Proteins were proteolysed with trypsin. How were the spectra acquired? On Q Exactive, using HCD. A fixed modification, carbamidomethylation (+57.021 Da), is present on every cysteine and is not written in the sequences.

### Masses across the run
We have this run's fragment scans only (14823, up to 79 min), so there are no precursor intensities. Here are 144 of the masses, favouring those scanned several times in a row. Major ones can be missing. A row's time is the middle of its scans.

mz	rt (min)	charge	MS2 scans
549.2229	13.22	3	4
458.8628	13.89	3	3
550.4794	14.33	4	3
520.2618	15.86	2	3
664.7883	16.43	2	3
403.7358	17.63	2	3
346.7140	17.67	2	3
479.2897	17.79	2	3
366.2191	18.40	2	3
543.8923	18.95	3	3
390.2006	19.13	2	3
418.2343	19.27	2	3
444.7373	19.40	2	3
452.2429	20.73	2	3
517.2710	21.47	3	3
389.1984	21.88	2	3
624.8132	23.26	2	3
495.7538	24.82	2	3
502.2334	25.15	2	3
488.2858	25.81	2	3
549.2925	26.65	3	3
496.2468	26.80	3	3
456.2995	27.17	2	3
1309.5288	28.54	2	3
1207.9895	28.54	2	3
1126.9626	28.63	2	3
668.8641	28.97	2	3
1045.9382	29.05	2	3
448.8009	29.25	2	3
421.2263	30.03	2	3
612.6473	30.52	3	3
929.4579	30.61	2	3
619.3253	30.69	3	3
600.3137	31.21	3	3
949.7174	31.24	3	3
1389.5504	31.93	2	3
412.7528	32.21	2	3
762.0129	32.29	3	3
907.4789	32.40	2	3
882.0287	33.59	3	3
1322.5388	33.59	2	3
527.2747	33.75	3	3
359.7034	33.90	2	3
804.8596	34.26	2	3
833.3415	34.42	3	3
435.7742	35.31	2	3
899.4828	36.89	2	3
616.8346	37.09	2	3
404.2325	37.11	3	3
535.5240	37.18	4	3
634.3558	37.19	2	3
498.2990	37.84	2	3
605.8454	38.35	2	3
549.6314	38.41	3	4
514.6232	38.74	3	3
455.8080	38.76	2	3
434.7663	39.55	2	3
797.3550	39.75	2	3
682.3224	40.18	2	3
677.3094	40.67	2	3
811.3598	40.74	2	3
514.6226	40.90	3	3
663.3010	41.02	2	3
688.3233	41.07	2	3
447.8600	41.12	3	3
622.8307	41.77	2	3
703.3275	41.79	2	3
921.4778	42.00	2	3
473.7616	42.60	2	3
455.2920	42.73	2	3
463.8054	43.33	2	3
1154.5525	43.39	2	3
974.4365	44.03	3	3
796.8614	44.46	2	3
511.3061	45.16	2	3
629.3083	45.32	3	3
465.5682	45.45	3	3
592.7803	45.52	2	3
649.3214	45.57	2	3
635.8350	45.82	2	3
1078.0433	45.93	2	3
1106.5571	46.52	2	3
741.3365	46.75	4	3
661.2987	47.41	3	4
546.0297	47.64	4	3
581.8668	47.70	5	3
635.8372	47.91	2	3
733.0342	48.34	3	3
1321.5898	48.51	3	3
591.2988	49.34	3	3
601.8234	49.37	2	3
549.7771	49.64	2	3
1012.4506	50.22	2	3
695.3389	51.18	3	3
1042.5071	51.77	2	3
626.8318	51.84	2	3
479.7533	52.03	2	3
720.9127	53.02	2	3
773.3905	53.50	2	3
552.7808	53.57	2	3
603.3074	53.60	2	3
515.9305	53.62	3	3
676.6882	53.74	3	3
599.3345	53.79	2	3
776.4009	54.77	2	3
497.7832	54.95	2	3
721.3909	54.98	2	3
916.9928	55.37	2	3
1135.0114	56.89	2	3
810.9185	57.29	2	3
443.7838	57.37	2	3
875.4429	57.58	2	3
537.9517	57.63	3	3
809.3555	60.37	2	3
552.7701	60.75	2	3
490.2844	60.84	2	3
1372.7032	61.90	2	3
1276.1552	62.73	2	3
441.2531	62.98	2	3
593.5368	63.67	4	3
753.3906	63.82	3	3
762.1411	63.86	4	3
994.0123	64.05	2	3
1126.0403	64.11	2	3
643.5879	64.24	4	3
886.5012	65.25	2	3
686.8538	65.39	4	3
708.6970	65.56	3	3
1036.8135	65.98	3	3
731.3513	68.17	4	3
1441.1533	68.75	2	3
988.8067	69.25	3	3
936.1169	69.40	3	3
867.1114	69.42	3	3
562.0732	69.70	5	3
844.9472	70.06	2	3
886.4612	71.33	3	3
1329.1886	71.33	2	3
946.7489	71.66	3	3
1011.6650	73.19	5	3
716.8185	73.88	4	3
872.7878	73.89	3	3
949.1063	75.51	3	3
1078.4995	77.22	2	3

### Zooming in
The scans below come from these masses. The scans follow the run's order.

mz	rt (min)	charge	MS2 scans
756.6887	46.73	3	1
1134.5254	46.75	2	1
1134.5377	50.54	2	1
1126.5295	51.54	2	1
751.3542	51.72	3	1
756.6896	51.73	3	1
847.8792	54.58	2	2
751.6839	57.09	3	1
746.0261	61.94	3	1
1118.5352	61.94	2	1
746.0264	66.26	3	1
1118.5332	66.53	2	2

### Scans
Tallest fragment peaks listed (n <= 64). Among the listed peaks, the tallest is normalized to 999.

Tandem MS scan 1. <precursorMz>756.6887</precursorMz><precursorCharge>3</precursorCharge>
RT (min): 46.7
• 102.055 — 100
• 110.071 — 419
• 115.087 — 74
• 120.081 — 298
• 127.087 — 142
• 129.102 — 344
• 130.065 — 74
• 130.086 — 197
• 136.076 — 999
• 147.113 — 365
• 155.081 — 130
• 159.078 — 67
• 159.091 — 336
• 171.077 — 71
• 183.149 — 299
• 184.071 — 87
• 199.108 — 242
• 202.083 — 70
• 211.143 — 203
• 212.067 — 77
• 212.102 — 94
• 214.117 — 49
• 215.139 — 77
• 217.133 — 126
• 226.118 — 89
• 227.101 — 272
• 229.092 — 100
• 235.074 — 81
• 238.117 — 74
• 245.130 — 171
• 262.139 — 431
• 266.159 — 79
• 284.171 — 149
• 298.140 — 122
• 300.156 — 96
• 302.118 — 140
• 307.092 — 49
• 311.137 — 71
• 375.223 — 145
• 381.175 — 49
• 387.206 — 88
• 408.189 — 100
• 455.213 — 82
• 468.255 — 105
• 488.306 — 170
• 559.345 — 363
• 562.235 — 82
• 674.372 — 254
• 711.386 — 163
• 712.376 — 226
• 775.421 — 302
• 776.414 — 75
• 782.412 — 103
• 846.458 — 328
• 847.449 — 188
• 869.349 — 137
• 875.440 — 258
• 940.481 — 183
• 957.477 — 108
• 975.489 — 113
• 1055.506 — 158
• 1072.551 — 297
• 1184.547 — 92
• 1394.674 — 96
Assignment: GPM(ox)IM(ox)SGYVNDPEATNALIDK (90%)
Ion assignments:
• 102.055 — 100 [immonium E]
• 110.071 — 419 [none]
• 115.087 — 74 [none]
• 120.081 — 298 [none]
• 127.087 — 142 [a2]
• 129.102 — 344 [y1-18]
• 130.065 — 74 [none]
• 130.086 — 197 [y1-17]
• 136.076 — 999 [immonium Y]
• 147.113 — 365 [y1]
• 155.081 — 130 [b2]
• 159.078 — 67 [none]
• 159.091 — 336 [none]
• 171.077 — 71 [none]
• 183.149 — 299 [none]
• 184.071 — 87 [none]
• 199.108 — 242 [none]
• 202.083 — 70 [none]
• 211.143 — 203 [none]
• 212.067 — 77 [none]
• 212.102 — 94 [none]
• 214.117 — 49 [none]
• 215.139 — 77 [none]
• 217.133 — 126 [none]
• 226.118 — 89 [none]
• 227.101 — 272 [none]
• 229.092 — 100 [none]
• 235.074 — 81 [none]
• 238.117 — 74 [b3-64]
• 245.130 — 171 [none]
• 262.139 — 431 [y2]
• 266.159 — 79 [none]
• 284.171 — 149 [none]
• 298.140 — 122 [internal PEA]
• 300.156 — 96 [none]
• 302.118 — 140 [b3]
• 307.092 — 49 [none]
• 311.137 — 71 [none]
• 375.223 — 145 [y3]
• 381.175 — 49 [none]
• 387.206 — 88 [none]
• 408.189 — 100 [none]
• 455.213 — 82 [none]
• 468.255 — 105 [none]
• 488.306 — 170 [y4]
• 559.345 — 363 [y5]
• 562.235 — 82 [b5]
• 674.372 — 254 [none]
• 711.386 — 163 [none]
• 712.376 — 226 [none]
• 775.421 — 302 [none]
• 776.414 — 75 [none]
• 782.412 — 103 [none]
• 846.458 — 328 [none]
• 847.449 — 188 [none]
• 869.349 — 137 [b8]
• 875.440 — 258 [none]
• 940.481 — 183 [none]
• 957.477 — 108 [none]
• 975.489 — 113 [none]
• 1055.506 — 158 [none]
• 1072.551 — 297 [none]
• 1184.547 — 92 [none]
• 1394.674 — 96 [none]

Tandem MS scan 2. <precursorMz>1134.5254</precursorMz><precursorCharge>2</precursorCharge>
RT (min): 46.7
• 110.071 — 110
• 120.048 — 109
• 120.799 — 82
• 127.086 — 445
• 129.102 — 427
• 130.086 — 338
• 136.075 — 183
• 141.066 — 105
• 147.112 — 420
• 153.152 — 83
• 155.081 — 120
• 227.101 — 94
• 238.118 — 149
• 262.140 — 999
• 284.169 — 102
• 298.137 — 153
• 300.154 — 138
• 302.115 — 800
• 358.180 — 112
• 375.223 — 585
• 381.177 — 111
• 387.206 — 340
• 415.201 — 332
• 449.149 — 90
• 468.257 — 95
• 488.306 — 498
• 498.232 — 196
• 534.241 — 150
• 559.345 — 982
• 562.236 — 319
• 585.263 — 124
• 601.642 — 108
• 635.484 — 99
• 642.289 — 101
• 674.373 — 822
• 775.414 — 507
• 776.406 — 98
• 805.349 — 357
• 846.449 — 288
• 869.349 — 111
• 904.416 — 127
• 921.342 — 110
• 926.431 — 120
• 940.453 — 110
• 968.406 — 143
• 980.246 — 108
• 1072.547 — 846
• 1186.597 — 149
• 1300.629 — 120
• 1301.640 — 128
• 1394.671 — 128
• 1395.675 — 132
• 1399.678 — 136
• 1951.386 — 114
The same neutral mass as scan 1, in a different charge state and at about the same time. The peaks in common include that scan's b3, b5, b8, y1, y2, y3, y4 and y5.
Assignment: GPM(ox)IM(ox)SGYVNDPEATNALIDK (99%)
Ion assignments:
• 110.071 — 110 [none]
• 120.048 — 109 [none]
• 120.799 — 82 [none]
• 127.086 — 445 [a2]
• 129.102 — 427 [y1-18]
• 130.086 — 338 [y1-17]
• 136.075 — 183 [immonium Y]
• 141.066 — 105 [none]
• 147.112 — 420 [y1]
• 153.152 — 83 [none]
• 155.081 — 120 [b2]
• 227.101 — 94 [internal PE]
• 238.118 — 149 [b3-64]
• 262.140 — 999 [y2]
• 284.169 — 102 [none]
• 298.137 — 153 [internal PEA]
• 300.154 — 138 [none]
• 302.115 — 800 [b3]
• 358.180 — 112 [internal PM(ox)I]
• 375.223 — 585 [y3]
• 381.177 — 111 [none]
• 387.206 — 340 [a4]
• 415.201 — 332 [b4]
• 449.149 — 90 [none]
• 468.257 — 95 [none]
• 488.306 — 498 [y4]
• 498.232 — 196 [none]
• 534.241 — 150 [a5]
• 559.345 — 982 [y5]
• 562.236 — 319 [b5]
• 585.263 — 124 [none]
• 601.642 — 108 [none]
• 635.484 — 99 [none]
• 642.289 — 101 [b7-64]
• 674.373 — 822 [none]
• 775.414 — 507 [none]
• 776.406 — 98 [none]
• 805.349 — 357 [b8-64]
• 846.449 — 288 [none]
• 869.349 — 111 [b8]
• 904.416 — 127 [b9-64]
• 921.342 — 110 [none]
• 926.431 — 120 [none]
• 940.453 — 110 [none]
• 968.406 — 143 [b9]
• 980.246 — 108 [none]
• 1072.547 — 846 [none]
• 1186.597 — 149 [y11]
• 1300.629 — 120 [y12]
• 1301.640 — 128 [y12 iso1]
• 1394.671 — 128 [none]
• 1395.675 — 132 [none]
• 1399.678 — 136 [none]
• 1951.386 — 114 [none]

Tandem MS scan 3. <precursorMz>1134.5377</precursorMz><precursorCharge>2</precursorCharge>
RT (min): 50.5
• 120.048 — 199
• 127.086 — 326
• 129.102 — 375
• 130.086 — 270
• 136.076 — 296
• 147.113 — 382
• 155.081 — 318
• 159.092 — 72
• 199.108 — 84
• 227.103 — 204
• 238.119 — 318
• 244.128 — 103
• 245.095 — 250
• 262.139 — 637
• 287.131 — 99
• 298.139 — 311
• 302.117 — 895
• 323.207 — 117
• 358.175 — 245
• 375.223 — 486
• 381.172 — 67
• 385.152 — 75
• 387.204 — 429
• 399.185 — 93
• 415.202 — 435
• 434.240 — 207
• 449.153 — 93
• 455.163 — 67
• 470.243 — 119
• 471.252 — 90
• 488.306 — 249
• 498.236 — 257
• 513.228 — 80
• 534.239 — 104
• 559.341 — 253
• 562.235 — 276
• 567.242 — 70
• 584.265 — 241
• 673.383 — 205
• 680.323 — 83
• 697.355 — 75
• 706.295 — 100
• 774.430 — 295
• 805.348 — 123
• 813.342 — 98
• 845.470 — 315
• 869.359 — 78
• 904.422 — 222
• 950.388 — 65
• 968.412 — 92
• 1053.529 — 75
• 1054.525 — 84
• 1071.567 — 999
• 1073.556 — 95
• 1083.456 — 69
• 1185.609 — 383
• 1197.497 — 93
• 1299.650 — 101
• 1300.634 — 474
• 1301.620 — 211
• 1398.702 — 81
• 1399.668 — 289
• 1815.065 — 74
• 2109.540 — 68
The same neutral mass as scan 1, in a different charge state, but 4 min later. Shared peaks include that scan's b3, b5, b8, y1, y2, y3, y4 and y5.
Assignment: GPM(ox)IM(ox)SGYVNDPEATNALIDK (85%); or something unlisted (15%)
Ion assignments:
• 120.048 — 199 [none]
• 127.086 — 326 [a2]
• 129.102 — 375 [y1-18]
• 130.086 — 270 [y1-17]
• 136.076 — 296 [immonium Y]
• 147.113 — 382 [y1]
• 155.081 — 318 [b2]
• 159.092 — 72 [none]
• 199.108 — 84 [internal PE-28]
• 227.103 — 204 [internal PE]
• 238.119 — 318 [b3-64]
• 244.128 — 103 [y2-18]
• 245.095 — 250 [internal PM(ox)]
• 262.139 — 637 [y2]
• 287.131 — 99 [none]
• 298.139 — 311 [internal PEA]
• 302.117 — 895 [b3]
• 323.207 — 117 [none]
• 358.175 — 245 [none]
• 375.223 — 486 [y3]
• 381.172 — 67 [none]
• 385.152 — 75 [none]
• 387.204 — 429 [a4]
• 399.185 — 93 [internal PEAT]
• 415.202 — 435 [b4]
• 434.240 — 207 [none]
• 449.153 — 93 [none]
• 455.163 — 67 [none]
• 470.243 — 119 [none]
• 471.252 — 90 [none]
• 488.306 — 249 [y4]
• 498.236 — 257 [b5-64]
• 513.228 — 80 [internal PEATN]
• 534.239 — 104 [a5]
• 559.341 — 253 [y5]
• 562.235 — 276 [b5]
• 567.242 — 70 [none]
• 584.265 — 241 [internal PEATNA]
• 673.383 — 205 [y6]
• 680.323 — 83 [none]
• 697.355 — 75 [none]
• 706.295 — 100 [b7]
• 774.430 — 295 [y7]
• 805.348 — 123 [b8-64]
• 813.342 — 98 [none]
• 845.470 — 315 [y8]
• 869.359 — 78 [b8]
• 904.422 — 222 [b9-64]
• 950.388 — 65 [none]
• 968.412 — 92 [b9]
• 1053.529 — 75 [none]
• 1054.525 — 84 [y10-17]
• 1071.567 — 999 [y10]
• 1073.556 — 95 [none]
• 1083.456 — 69 [none]
• 1185.609 — 383 [none]
• 1197.497 — 93 [b11]
• 1299.650 — 101 [none]
• 1300.634 — 474 [y12]
• 1301.620 — 211 [none]
• 1398.702 — 81 [none]
• 1399.668 — 289 [none]
• 1815.065 — 74 [none]
• 2109.540 — 68 [none]

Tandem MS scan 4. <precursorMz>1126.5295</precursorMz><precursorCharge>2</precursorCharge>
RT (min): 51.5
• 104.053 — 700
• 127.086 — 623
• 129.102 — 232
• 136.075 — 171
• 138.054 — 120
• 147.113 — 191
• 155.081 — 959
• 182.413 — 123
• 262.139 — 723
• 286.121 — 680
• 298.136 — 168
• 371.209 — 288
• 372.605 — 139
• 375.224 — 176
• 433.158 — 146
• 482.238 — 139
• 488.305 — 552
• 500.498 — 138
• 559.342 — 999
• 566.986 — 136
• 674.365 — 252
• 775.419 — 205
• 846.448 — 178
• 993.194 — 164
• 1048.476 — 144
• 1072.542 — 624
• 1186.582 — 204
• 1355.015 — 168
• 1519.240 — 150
Against scan 2, this peptide measures about 15.99 Da lighter. The peaks in common include scan 2's b2, y1, y2, y3, y4, y5 and y11. Shifted by that mass: scan 2's b3 to 286.121.
Assignment: GPMIM(ox)SGYVNDPEATNALIDK (90%)
Ion assignments:
• 104.053 — 700 [immonium M]
• 127.086 — 623 [a2]
• 129.102 — 232 [y1-18]
• 136.075 — 171 [immonium Y]
• 138.054 — 120 [none]
• 147.113 — 191 [y1]
• 155.081 — 959 [b2]
• 182.413 — 123 [none]
• 262.139 — 723 [y2]
• 286.121 — 680 [b3]
• 298.136 — 168 [internal PEA]
• 371.209 — 288 [none]
• 372.605 — 139 [none]
• 375.224 — 176 [y3]
• 433.158 — 146 [none]
• 482.238 — 139 [b5-64]
• 488.305 — 552 [y4]
• 500.498 — 138 [none]
• 559.342 — 999 [y5]
• 566.986 — 136 [none]
• 674.365 — 252 [none]
• 775.419 — 205 [none]
• 846.448 — 178 [none]
• 993.194 — 164 [none]
• 1048.476 — 144 [none]
• 1072.542 — 624 [none]
• 1186.582 — 204 [y11]
• 1355.015 — 168 [none]
• 1519.240 — 150 [none]

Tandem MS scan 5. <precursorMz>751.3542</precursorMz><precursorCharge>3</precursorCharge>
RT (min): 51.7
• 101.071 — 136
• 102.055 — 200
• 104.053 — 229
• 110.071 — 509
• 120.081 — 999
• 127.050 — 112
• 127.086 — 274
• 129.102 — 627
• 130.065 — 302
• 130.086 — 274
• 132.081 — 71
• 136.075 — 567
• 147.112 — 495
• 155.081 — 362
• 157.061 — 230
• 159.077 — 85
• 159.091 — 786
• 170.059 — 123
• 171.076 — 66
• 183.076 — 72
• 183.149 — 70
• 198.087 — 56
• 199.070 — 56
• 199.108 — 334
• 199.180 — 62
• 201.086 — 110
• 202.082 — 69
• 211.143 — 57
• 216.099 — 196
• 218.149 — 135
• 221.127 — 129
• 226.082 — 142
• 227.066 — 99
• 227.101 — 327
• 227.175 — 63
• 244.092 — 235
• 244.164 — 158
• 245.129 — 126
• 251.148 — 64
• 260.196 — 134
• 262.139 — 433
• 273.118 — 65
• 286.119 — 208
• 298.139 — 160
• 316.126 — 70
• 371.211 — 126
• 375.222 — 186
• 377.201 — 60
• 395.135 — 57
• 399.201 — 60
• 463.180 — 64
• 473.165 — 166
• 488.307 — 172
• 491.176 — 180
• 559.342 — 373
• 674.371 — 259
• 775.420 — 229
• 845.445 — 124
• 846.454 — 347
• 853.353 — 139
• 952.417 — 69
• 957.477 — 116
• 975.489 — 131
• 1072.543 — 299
Same neutral mass as scan 4, at another charge and at about the same time. Recurring here: scan 4's b2, b3, y1, y2, y3, y4 and y5.
Assignment: GPMIM(ox)SGYVNDPEATNALIDK (98%)
Ion assignments:
• 101.071 — 136 [none]
• 102.055 — 200 [immonium E]
• 104.053 — 229 [immonium M]
• 110.071 — 509 [none]
• 120.081 — 999 [none]
• 127.050 — 112 [none]
• 127.086 — 274 [a2]
• 129.102 — 627 [y1-18]
• 130.065 — 302 [none]
• 130.086 — 274 [y1-17]
• 132.081 — 71 [none]
• 136.075 — 567 [immonium Y]
• 147.112 — 495 [y1]
• 155.081 — 362 [b2]
• 157.061 — 230 [none]
• 159.077 — 85 [none]
• 159.091 — 786 [none]
• 170.059 — 123 [none]
• 171.076 — 66 [none]
• 183.076 — 72 [none]
• 183.149 — 70 [none]
• 198.087 — 56 [none]
• 199.070 — 56 [none]
• 199.108 — 334 [none]
• 199.180 — 62 [none]
• 201.086 — 110 [none]
• 202.082 — 69 [none]
• 211.143 — 57 [none]
• 216.099 — 196 [none]
• 218.149 — 135 [none]
• 221.127 — 129 [none]
• 226.082 — 142 [none]
• 227.066 — 99 [none]
• 227.101 — 327 [none]
• 227.175 — 63 [none]
• 244.092 — 235 [none]
• 244.164 — 158 [none]
• 245.129 — 126 [none]
• 251.148 — 64 [none]
• 260.196 — 134 [none]
• 262.139 — 433 [y2]
• 273.118 — 65 [none]
• 286.119 — 208 [b3]
• 298.139 — 160 [internal PEA]
• 316.126 — 70 [none]
• 371.211 — 126 [a4]
• 375.222 — 186 [y3]
• 377.201 — 60 [none]
• 395.135 — 57 [none]
• 399.201 — 60 [b4]
• 463.180 — 64 [none]
• 473.165 — 166 [none]
• 488.307 — 172 [y4]
• 491.176 — 180 [none]
• 559.342 — 373 [y5]
• 674.371 — 259 [none]
• 775.420 — 229 [none]
• 845.445 — 124 [none]
• 846.454 — 347 [none]
• 853.353 — 139 [b8]
• 952.417 — 69 [b9]
• 957.477 — 116 [y9-17]
• 975.489 — 131 [none]
• 1072.543 — 299 [none]

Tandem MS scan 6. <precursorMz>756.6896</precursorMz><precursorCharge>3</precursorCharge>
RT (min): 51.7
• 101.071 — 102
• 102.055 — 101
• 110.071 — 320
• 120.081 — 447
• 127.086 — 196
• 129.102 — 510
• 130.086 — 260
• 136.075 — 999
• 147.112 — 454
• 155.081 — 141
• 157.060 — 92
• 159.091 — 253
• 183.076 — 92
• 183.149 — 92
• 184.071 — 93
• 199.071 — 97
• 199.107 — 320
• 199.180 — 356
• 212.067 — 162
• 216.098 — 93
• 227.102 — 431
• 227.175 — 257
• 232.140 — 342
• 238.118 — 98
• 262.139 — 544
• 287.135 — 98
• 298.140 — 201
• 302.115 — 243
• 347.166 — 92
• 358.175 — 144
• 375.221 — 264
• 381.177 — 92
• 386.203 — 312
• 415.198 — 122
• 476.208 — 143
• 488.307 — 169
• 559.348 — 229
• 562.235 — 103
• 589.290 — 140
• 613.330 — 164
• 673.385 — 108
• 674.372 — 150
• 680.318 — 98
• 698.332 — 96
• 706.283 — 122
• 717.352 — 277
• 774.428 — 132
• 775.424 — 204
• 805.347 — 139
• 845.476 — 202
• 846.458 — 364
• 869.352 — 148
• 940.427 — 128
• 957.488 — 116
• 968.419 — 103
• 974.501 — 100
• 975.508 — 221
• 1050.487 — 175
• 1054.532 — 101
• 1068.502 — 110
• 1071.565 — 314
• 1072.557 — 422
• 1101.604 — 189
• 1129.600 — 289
Same precursor as scan 1, but 5 min later. Recurring here: that scan's b3, b5, b8, y1, y2, y3, y4 and y5.
Assignment: GPM(ox)IM(ox)SGYVNDPEATNALIDK (99%)
Ion assignments:
• 101.071 — 102 [none]
• 102.055 — 101 [immonium E]
• 110.071 — 320 [none]
• 120.081 — 447 [none]
• 127.086 — 196 [a2]
• 129.102 — 510 [y1-18]
• 130.086 — 260 [y1-17]
• 136.075 — 999 [immonium Y]
• 147.112 — 454 [y1]
• 155.081 — 141 [b2]
• 157.060 — 92 [none]
• 159.091 — 253 [none]
• 183.076 — 92 [none]
• 183.149 — 92 [none]
• 184.071 — 93 [none]
• 199.071 — 97 [none]
• 199.107 — 320 [none]
• 199.180 — 356 [none]
• 212.067 — 162 [none]
• 216.098 — 93 [none]
• 227.102 — 431 [none]
• 227.175 — 257 [none]
• 232.140 — 342 [none]
• 238.118 — 98 [b3-64]
• 262.139 — 544 [y2]
• 287.135 — 98 [internal ATN]
• 298.140 — 201 [internal PEA]
• 302.115 — 243 [b3]
• 347.166 — 92 [none]
• 358.175 — 144 [none]
• 375.221 — 264 [y3]
• 381.177 — 92 [none]
• 386.203 — 312 [none]
• 415.198 — 122 [b4]
• 476.208 — 143 [none]
• 488.307 — 169 [y4]
• 559.348 — 229 [y5]
• 562.235 — 103 [b5]
• 589.290 — 140 [none]
• 613.330 — 164 [none]
• 673.385 — 108 [y6]
• 674.372 — 150 [none]
• 680.318 — 98 [none]
• 698.332 — 96 [none]
• 706.283 — 122 [b7]
• 717.352 — 277 [none]
• 774.428 — 132 [y7]
• 775.424 — 204 [none]
• 805.347 — 139 [b8-64]
• 845.476 — 202 [y8]
• 846.458 — 364 [none]
• 869.352 — 148 [b8]
• 940.427 — 128 [a9]
• 957.488 — 116 [y9-17]
• 968.419 — 103 [b9]
• 974.501 — 100 [y9]
• 975.508 — 221 [none]
• 1050.487 — 175 [none]
• 1054.532 — 101 [y10-17]
• 1068.502 — 110 [none]
• 1071.565 — 314 [y10]
• 1072.557 — 422 [none]
• 1101.604 — 189 [none]
• 1129.600 — 289 [none]

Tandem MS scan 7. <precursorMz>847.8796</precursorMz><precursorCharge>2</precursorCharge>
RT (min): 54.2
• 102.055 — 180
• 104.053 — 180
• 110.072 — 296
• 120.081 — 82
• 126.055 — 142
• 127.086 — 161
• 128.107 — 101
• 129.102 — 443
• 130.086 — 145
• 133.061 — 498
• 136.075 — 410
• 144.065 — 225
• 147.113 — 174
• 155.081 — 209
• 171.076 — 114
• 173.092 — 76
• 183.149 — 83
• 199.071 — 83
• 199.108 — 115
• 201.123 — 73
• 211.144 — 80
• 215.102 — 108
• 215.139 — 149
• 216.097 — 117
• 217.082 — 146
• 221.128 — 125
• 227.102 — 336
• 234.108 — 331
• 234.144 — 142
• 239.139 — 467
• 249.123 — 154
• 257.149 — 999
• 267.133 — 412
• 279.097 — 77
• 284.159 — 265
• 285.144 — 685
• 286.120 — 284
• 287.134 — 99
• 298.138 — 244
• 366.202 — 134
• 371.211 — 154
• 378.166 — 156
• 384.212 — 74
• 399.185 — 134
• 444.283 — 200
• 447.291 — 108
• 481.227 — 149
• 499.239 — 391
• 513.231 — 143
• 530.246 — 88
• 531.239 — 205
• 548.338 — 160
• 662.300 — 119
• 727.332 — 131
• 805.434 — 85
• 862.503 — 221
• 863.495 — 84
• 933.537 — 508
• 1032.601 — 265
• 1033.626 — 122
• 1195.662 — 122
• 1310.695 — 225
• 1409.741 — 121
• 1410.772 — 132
Assignment: GPMIMSGYVNNPEATN (85%); or something unlisted (15%)
Ion assignments:
• 102.055 — 180 [immonium E]
• 104.053 — 180 [immonium M]
• 110.072 — 296 [none]
• 120.081 — 82 [none]
• 126.055 — 142 [none]
• 127.086 — 161 [a2]
• 128.107 — 101 [none]
• 129.102 — 443 [none]
• 130.086 — 145 [none]
• 133.061 — 498 [y1]
• 136.075 — 410 [immonium Y]
• 144.065 — 225 [none]
• 147.113 — 174 [none]
• 155.081 — 209 [b2]
• 171.076 — 114 [none]
• 173.092 — 76 [none]
• 183.149 — 83 [none]
• 199.071 — 83 [none]
• 199.108 — 115 [none]
• 201.123 — 73 [none]
• 211.144 — 80 [none]
• 215.102 — 108 [none]
• 215.139 — 149 [none]
• 216.097 — 117 [y2-18]
• 217.082 — 146 [y2-17]
• 221.128 — 125 [none]
• 227.102 — 336 [none]
• 234.108 — 331 [y2]
• 234.144 — 142 [none]
• 239.139 — 467 [none]
• 249.123 — 154 [none]
• 257.149 — 999 [none]
• 267.133 — 412 [none]
• 279.097 — 77 [none]
• 284.159 — 265 [none]
• 285.144 — 685 [none]
• 286.120 — 284 [b3]
• 287.134 — 99 [y3-18]
• 298.138 — 244 [internal PEA]
• 366.202 — 134 [none]
• 371.211 — 154 [none]
• 378.166 — 156 [none]
• 384.212 — 74 [none]
• 399.185 — 134 [internal PEAT]
• 444.283 — 200 [none]
• 447.291 — 108 [none]
• 481.227 — 149 [none]
• 499.239 — 391 [none]
• 513.231 — 143 [y5-18]
• 530.246 — 88 [b5]
• 531.239 — 205 [y5]
• 548.338 — 160 [none]
• 662.300 — 119 [none]
• 727.332 — 131 [none]
• 805.434 — 85 [none]
• 862.503 — 221 [none]
• 863.495 — 84 [none]
• 933.537 — 508 [none]
• 1032.601 — 265 [none]
• 1033.626 — 122 [none]
• 1195.662 — 122 [none]
• 1310.695 — 225 [none]
• 1409.741 — 121 [none]
• 1410.772 — 132 [none]

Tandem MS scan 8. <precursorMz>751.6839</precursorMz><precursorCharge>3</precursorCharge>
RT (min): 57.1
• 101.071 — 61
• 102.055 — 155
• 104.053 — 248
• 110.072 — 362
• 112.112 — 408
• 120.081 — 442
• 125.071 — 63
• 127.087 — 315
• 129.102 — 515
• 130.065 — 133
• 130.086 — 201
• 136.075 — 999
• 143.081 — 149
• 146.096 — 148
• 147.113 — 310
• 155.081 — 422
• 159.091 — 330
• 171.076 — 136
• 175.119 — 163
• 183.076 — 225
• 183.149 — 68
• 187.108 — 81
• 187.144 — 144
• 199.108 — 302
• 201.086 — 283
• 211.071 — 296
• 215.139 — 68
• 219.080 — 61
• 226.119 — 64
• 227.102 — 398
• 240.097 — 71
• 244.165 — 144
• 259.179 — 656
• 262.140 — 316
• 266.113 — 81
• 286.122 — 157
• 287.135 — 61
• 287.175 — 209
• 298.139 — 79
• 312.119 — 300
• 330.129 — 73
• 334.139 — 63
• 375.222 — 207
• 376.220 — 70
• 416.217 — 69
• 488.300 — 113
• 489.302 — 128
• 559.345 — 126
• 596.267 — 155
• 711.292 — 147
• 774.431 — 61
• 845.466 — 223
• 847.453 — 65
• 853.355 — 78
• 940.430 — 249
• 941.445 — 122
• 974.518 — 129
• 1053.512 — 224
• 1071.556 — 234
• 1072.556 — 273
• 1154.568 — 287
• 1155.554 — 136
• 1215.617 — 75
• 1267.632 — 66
Against scan 4, this peptide measures about 0.99 Da heavier. Shared peaks include that scan's b2, b3, y1, y2, y3, y4 and y5.
Assignment: GPMIM(ox)SGYVN(deam)DPEATNALIDK (85%); or something unlisted (15%)
Ion assignments:
• 101.071 — 61 [none]
• 102.055 — 155 [immonium E]
• 104.053 — 248 [immonium M]
• 110.072 — 362 [none]
• 112.112 — 408 [none]
• 120.081 — 442 [none]
• 125.071 — 63 [none]
• 127.087 — 315 [a2]
• 129.102 — 515 [y1-18]
• 130.065 — 133 [none]
• 130.086 — 201 [y1-17]
• 136.075 — 999 [immonium Y]
• 143.081 — 149 [none]
• 146.096 — 148 [none]
• 147.113 — 310 [y1]
• 155.081 — 422 [b2]
• 159.091 — 330 [none]
• 171.076 — 136 [none]
• 175.119 — 163 [none]
• 183.076 — 225 [none]
• 183.149 — 68 [none]
• 187.108 — 81 [none]
• 187.144 — 144 [none]
• 199.108 — 302 [none]
• 201.086 — 283 [none]
• 211.071 — 296 [none]
• 215.139 — 68 [none]
• 219.080 — 61 [none]
• 226.119 — 64 [none]
• 227.102 — 398 [none]
• 240.097 — 71 [none]
• 244.165 — 144 [none]
• 259.179 — 656 [none]
• 262.140 — 316 [y2]
• 266.113 — 81 [none]
• 286.122 — 157 [b3]
• 287.135 — 61 [internal ATN]
• 287.175 — 209 [none]
• 298.139 — 79 [internal PEA]
• 312.119 — 300 [none]
• 330.129 — 73 [internal VN(deam)D]
• 334.139 — 63 [none]
• 375.222 — 207 [y3]
• 376.220 — 70 [none]
• 416.217 — 69 [none]
• 488.300 — 113 [y4]
• 489.302 — 128 [none]
• 559.345 — 126 [y5]
• 596.267 — 155 [none]
• 711.292 — 147 [none]
• 774.431 — 61 [y7]
• 845.466 — 223 [y8]
• 847.453 — 65 [none]
• 853.355 — 78 [b8]
• 940.430 — 249 [none]
• 941.445 — 122 [none]
• 974.518 — 129 [y9]
• 1053.512 — 224 [none]
• 1071.556 — 234 [y10]
• 1072.556 — 273 [y10 iso1]
• 1154.568 — 287 [none]
• 1155.554 — 136 [none]
• 1215.617 — 75 [none]
• 1267.632 — 66 [none]

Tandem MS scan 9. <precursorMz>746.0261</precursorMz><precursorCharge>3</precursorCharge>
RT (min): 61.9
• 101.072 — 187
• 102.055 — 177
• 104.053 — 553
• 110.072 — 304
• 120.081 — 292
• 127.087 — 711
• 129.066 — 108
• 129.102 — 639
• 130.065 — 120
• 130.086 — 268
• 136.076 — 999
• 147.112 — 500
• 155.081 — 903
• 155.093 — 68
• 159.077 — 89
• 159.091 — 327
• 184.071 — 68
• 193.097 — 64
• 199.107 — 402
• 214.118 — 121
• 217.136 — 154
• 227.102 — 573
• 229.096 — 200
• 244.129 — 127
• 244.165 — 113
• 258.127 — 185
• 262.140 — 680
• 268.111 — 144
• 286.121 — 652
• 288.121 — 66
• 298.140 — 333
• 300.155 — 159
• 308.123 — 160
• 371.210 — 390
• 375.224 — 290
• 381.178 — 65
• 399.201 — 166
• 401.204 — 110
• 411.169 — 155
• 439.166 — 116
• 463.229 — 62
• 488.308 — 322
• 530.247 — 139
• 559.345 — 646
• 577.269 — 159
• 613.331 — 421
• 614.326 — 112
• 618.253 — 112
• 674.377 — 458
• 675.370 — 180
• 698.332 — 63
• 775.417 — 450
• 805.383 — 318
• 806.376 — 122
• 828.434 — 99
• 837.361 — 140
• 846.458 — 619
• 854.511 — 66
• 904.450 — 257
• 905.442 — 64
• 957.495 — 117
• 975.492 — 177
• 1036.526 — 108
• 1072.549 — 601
Against scan 5, this peptide measures about 15.98 Da lighter. Recurring here: scan 5's b2, b3, b4, y1, y2, y3, y4 and y5. Shifted by that mass: that scan's b8 to 837.361.
Assignment: GPMIMSGYVNDPEATNALIDK (99%)
Ion assignments:
• 101.072 — 187 [none]
• 102.055 — 177 [immonium E]
• 104.053 — 553 [immonium M]
• 110.072 — 304 [none]
• 120.081 — 292 [none]
• 127.087 — 711 [a2]
• 129.066 — 108 [none]
• 129.102 — 639 [y1-18]
• 130.065 — 120 [none]
• 130.086 — 268 [y1-17]
• 136.076 — 999 [immonium Y]
• 147.112 — 500 [y1]
• 155.081 — 903 [b2]
• 155.093 — 68 [none]
• 159.077 — 89 [none]
• 159.091 — 327 [none]
• 184.071 — 68 [none]
• 193.097 — 64 [none]
• 199.107 — 402 [internal PE-28]
• 214.118 — 121 [internal VN]
• 217.136 — 154 [none]
• 227.102 — 573 [internal PE]
• 229.096 — 200 [none]
• 244.129 — 127 [y2-18]
• 244.165 — 113 [none]
• 258.127 — 185 [a3]
• 262.140 — 680 [y2]
• 268.111 — 144 [b3-18]
• 286.121 — 652 [b3]
• 288.121 — 66 [none]
• 298.140 — 333 [internal PEA]
• 300.155 — 159 [none]
• 308.123 — 160 [internal SGY]
• 371.210 — 390 [a4]
• 375.224 — 290 [y3]
• 381.178 — 65 [none]
• 399.201 — 166 [b4]
• 401.204 — 110 [none]
• 411.169 — 155 [none]
• 439.166 — 116 [internal MSGY]
• 463.229 — 62 [none]
• 488.308 — 322 [y4]
• 530.247 — 139 [b5]
• 559.345 — 646 [y5]
• 577.269 — 159 [none]
• 613.331 — 421 [none]
• 614.326 — 112 [none]
• 618.253 — 112 [none]
• 674.377 — 458 [none]
• 675.370 — 180 [none]
• 698.332 — 63 [none]
• 775.417 — 450 [none]
• 805.383 — 318 [none]
• 806.376 — 122 [none]
• 828.434 — 99 [none]
• 837.361 — 140 [b8]
• 846.458 — 619 [none]
• 854.511 — 66 [none]
• 904.450 — 257 [none]
• 905.442 — 64 [none]
• 957.495 — 117 [y9-17]
• 975.492 — 177 [none]
• 1036.526 — 108 [none]
• 1072.549 — 601 [none]

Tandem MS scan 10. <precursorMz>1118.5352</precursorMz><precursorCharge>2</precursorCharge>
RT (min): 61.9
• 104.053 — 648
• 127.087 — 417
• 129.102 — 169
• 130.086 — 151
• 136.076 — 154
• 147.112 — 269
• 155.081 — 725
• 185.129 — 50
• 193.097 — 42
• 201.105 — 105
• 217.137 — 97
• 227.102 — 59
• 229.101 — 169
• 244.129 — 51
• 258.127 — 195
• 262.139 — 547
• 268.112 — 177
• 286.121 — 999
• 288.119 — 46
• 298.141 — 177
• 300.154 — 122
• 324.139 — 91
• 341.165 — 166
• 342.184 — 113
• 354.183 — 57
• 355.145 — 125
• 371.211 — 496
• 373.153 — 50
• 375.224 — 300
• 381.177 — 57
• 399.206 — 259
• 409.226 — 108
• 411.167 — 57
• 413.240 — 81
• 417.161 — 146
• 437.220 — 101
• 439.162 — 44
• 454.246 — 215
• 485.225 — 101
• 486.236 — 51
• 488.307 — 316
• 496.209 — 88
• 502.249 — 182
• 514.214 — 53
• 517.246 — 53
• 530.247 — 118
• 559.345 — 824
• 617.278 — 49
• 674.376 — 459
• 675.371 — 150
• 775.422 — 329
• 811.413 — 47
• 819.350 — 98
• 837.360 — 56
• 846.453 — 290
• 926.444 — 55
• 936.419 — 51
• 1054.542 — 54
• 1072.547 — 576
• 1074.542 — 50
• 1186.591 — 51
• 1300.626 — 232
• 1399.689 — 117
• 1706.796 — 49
Same neutral mass as scan 9, at another charge and at about the same time. The peaks in common include scan 9's b4, b5, b8, y1, y2, y3, y4 and y5.
Assignment: GPMIMSGYVNDPEATNALIDK (99%)
Ion assignments:
• 104.053 — 648 [immonium M]
• 127.087 — 417 [a2]
• 129.102 — 169 [y1-18]
• 130.086 — 151 [y1-17]
• 136.076 — 154 [immonium Y]
• 147.112 — 269 [y1]
• 155.081 — 725 [b2]
• 185.129 — 50 [internal AL]
• 193.097 — 42 [none]
• 201.105 — 105 [internal PM-28]
• 217.137 — 97 [none]
• 227.102 — 59 [internal PE]
• 229.101 — 169 [internal PM]
• 244.129 — 51 [y2-18]
• 258.127 — 195 [a3]
• 262.139 — 547 [y2]
• 268.112 — 177 [b3-18]
• 286.121 — 999 [b3]
• 288.119 — 46 [none]
• 298.141 — 177 [internal PEA]
• 300.154 — 122 [none]
• 324.139 — 91 [none]
• 341.165 — 166 [none]
• 342.184 — 113 [internal PMI]
• 354.183 — 57 [none]
• 355.145 — 125 [none]
• 371.211 — 496 [a4]
• 373.153 — 50 [none]
• 375.224 — 300 [y3]
• 381.177 — 57 [none]
• 399.206 — 259 [b4]
• 409.226 — 108 [none]
• 411.167 — 57 [none]
• 413.240 — 81 [internal ALID]
• 417.161 — 146 [none]
• 437.220 — 101 [none]
• 439.162 — 44 [internal MSGY]
• 454.246 — 215 [none]
• 485.225 — 101 [none]
• 486.236 — 51 [none]
• 488.307 — 316 [y4]
• 496.209 — 88 [none]
• 502.249 — 182 [a5]
• 514.214 — 53 [none]
• 517.246 — 53 [none]
• 530.247 — 118 [b5]
• 559.345 — 824 [y5]
• 617.278 — 49 [b6]
• 674.376 — 459 [none]
• 675.371 — 150 [none]
• 775.422 — 329 [none]
• 811.413 — 47 [none]
• 819.350 — 98 [b8-18]
• 837.360 — 56 [b8]
• 846.453 — 290 [none]
• 926.444 — 55 [none]
• 936.419 — 51 [none]
• 1054.542 — 54 [y10-17]
• 1072.547 — 576 [none]
• 1074.542 — 50 [none]
• 1186.591 — 51 [y11]
• 1300.626 — 232 [y12]
• 1399.689 — 117 [none]
• 1706.796 — 49 [none]

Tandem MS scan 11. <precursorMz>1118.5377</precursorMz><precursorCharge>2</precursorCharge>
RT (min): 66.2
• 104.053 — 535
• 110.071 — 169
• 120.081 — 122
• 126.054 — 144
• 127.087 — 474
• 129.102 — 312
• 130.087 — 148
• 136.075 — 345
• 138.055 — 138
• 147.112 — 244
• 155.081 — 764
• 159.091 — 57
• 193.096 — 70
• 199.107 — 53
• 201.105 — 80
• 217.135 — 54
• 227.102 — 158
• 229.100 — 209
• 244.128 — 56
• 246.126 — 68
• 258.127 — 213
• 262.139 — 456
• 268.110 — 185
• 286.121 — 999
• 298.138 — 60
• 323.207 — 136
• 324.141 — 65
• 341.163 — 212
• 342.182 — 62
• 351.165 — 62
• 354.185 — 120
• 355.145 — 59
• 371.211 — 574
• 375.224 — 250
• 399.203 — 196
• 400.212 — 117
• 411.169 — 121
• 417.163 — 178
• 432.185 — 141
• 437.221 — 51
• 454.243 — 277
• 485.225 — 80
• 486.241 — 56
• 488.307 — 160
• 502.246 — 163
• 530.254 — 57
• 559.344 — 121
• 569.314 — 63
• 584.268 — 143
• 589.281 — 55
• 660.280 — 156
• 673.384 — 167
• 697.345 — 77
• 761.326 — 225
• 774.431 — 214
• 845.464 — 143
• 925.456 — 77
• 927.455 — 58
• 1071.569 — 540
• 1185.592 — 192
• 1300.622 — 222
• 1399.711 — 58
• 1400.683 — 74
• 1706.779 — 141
Same neutral mass as scan 9, in a different charge state, but 4 min later. Shared peaks include scan 9's b3, b4, b5, y1, y2, y3, y4 and y5.
Assignment: GPMIMSGYVNDPEATNALIDK (99%)
Ion assignments:
• 104.053 — 535 [immonium M]
• 110.071 — 169 [none]
• 120.081 — 122 [none]
• 126.054 — 144 [none]
• 127.087 — 474 [a2]
• 129.102 — 312 [y1-18]
• 130.087 — 148 [y1-17]
• 136.075 — 345 [immonium Y]
• 138.055 — 138 [none]
• 147.112 — 244 [y1]
• 155.081 — 764 [b2]
• 159.091 — 57 [none]
• 193.096 — 70 [none]
• 199.107 — 53 [internal PE-28]
• 201.105 — 80 [internal PM-28]
• 217.135 — 54 [none]
• 227.102 — 158 [internal PE]
• 229.100 — 209 [internal PM]
• 244.128 — 56 [y2-18]
• 246.126 — 68 [none]
• 258.127 — 213 [a3]
• 262.139 — 456 [y2]
• 268.110 — 185 [b3-18]
• 286.121 — 999 [b3]
• 298.138 — 60 [internal PEA]
• 323.207 — 136 [none]
• 324.141 — 65 [none]
• 341.163 — 212 [none]
• 342.182 — 62 [internal PMI]
• 351.165 — 62 [none]
• 354.185 — 120 [none]
• 355.145 — 59 [none]
• 371.211 — 574 [a4]
• 375.224 — 250 [y3]
• 399.203 — 196 [b4]
• 400.212 — 117 [none]
• 411.169 — 121 [none]
• 417.163 — 178 [none]
• 432.185 — 141 [none]
• 437.221 — 51 [none]
• 454.243 — 277 [none]
• 485.225 — 80 [none]
• 486.241 — 56 [none]
• 488.307 — 160 [y4]
• 502.246 — 163 [none]
• 530.254 — 57 [b5]
• 559.344 — 121 [y5]
• 569.314 — 63 [none]
• 584.268 — 143 [internal PEATNA]
• 589.281 — 55 [none]
• 660.280 — 156 [none]
• 673.384 — 167 [y6]
• 697.345 — 77 [none]
• 761.326 — 225 [none]
• 774.431 — 214 [y7]
• 845.464 — 143 [y8]
• 925.456 — 77 [none]
• 927.455 — 58 [none]
• 1071.569 — 540 [y10]
• 1185.592 — 192 [none]
• 1300.622 — 222 [y12]
• 1399.711 — 58 [y13]
• 1400.683 — 74 [none]
• 1706.779 — 141 [none]

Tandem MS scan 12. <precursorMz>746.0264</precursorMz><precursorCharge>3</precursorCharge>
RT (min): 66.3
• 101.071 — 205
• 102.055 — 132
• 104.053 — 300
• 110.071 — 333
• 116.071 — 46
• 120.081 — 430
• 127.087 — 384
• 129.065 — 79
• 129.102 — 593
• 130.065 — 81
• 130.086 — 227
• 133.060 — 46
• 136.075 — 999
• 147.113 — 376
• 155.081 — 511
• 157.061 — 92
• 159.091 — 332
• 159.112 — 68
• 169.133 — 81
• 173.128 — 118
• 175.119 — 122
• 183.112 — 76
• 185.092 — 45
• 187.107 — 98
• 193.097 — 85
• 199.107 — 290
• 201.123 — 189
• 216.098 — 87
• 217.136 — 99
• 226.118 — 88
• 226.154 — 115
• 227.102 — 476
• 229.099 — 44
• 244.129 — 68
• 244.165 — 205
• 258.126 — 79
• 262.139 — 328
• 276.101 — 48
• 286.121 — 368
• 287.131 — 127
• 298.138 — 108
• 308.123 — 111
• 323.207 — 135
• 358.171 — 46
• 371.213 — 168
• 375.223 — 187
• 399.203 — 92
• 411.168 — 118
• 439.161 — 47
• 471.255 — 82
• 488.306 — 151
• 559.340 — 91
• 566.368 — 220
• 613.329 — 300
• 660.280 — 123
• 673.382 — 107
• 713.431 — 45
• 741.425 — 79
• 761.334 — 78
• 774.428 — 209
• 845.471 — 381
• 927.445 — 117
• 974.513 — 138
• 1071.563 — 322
The same precursor as scan 9, but 4 min later. The peaks in common include that scan's b2, b3, b4, y1, y2, y3, y4 and y5.
Assignment: GPMIMSGYVNDPEATNALIDK (99%)
Ion assignments:
• 101.071 — 205 [none]
• 102.055 — 132 [immonium E]
• 104.053 — 300 [immonium M]
• 110.071 — 333 [none]
• 116.071 — 46 [none]
• 120.081 — 430 [none]
• 127.087 — 384 [a2]
• 129.065 — 79 [none]
• 129.102 — 593 [y1-18]
• 130.065 — 81 [none]
• 130.086 — 227 [y1-17]
• 133.060 — 46 [none]
• 136.075 — 999 [immonium Y]
• 147.113 — 376 [y1]
• 155.081 — 511 [b2]
• 157.061 — 92 [none]
• 159.091 — 332 [none]
• 159.112 — 68 [none]
• 169.133 — 81 [none]
• 173.128 — 118 [none]
• 175.119 — 122 [none]
• 183.112 — 76 [none]
• 185.092 — 45 [none]
• 187.107 — 98 [none]
• 193.097 — 85 [none]
• 199.107 — 290 [internal PE-28]
• 201.123 — 189 [none]
• 216.098 — 87 [internal TN]
• 217.136 — 99 [none]
• 226.118 — 88 [none]
• 226.154 — 115 [none]
• 227.102 — 476 [internal PE]
• 229.099 — 44 [internal PM]
• 244.129 — 68 [y2-18]
• 244.165 — 205 [none]
• 258.126 — 79 [a3]
• 262.139 — 328 [y2]
• 276.101 — 48 [internal MSG]
• 286.121 — 368 [b3]
• 287.131 — 127 [none]
• 298.138 — 108 [internal PEA]
• 308.123 — 111 [internal SGY]
• 323.207 — 135 [none]
• 358.171 — 46 [internal ATNA]
• 371.213 — 168 [a4]
• 375.223 — 187 [y3]
• 399.203 — 92 [b4]
• 411.168 — 118 [none]
• 439.161 — 47 [internal MSGY]
• 471.255 — 82 [none]
• 488.306 — 151 [y4]
• 559.340 — 91 [y5]
• 566.368 — 220 [none]
• 613.329 — 300 [none]
• 660.280 — 123 [none]
• 673.382 — 107 [y6]
• 713.431 — 45 [none]
• 741.425 — 79 [none]
• 761.334 — 78 [none]
• 774.428 — 209 [y7]
• 845.471 — 381 [y8]
• 927.445 — 117 [none]
• 974.513 — 138 [y9]
• 1071.563 — 322 [y10]

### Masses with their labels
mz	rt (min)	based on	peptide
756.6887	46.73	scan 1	GPM(ox)IM(ox)SGYVNDPEATNALIDK
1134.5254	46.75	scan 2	GPM(ox)IM(ox)SGYVNDPEATNALIDK
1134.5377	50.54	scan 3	GPM(ox)IM(ox)SGYVNDPEATNALIDK
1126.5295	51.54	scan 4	GPMIM(ox)SGYVNDPEATNALIDK
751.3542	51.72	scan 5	GPMIM(ox)SGYVNDPEATNALIDK
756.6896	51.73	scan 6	GPM(ox)IM(ox)SGYVNDPEATNALIDK
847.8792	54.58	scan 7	GPMIMSGYVNNPEATN
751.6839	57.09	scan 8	GPMIM(ox)SGYVN(deam)DPEATNALIDK
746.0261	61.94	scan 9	GPMIMSGYVNDPEATNALIDK
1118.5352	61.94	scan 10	GPMIMSGYVNDPEATNALIDK
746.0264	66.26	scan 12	GPMIMSGYVNDPEATNALIDK
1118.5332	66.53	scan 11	GPMIMSGYVNDPEATNALIDK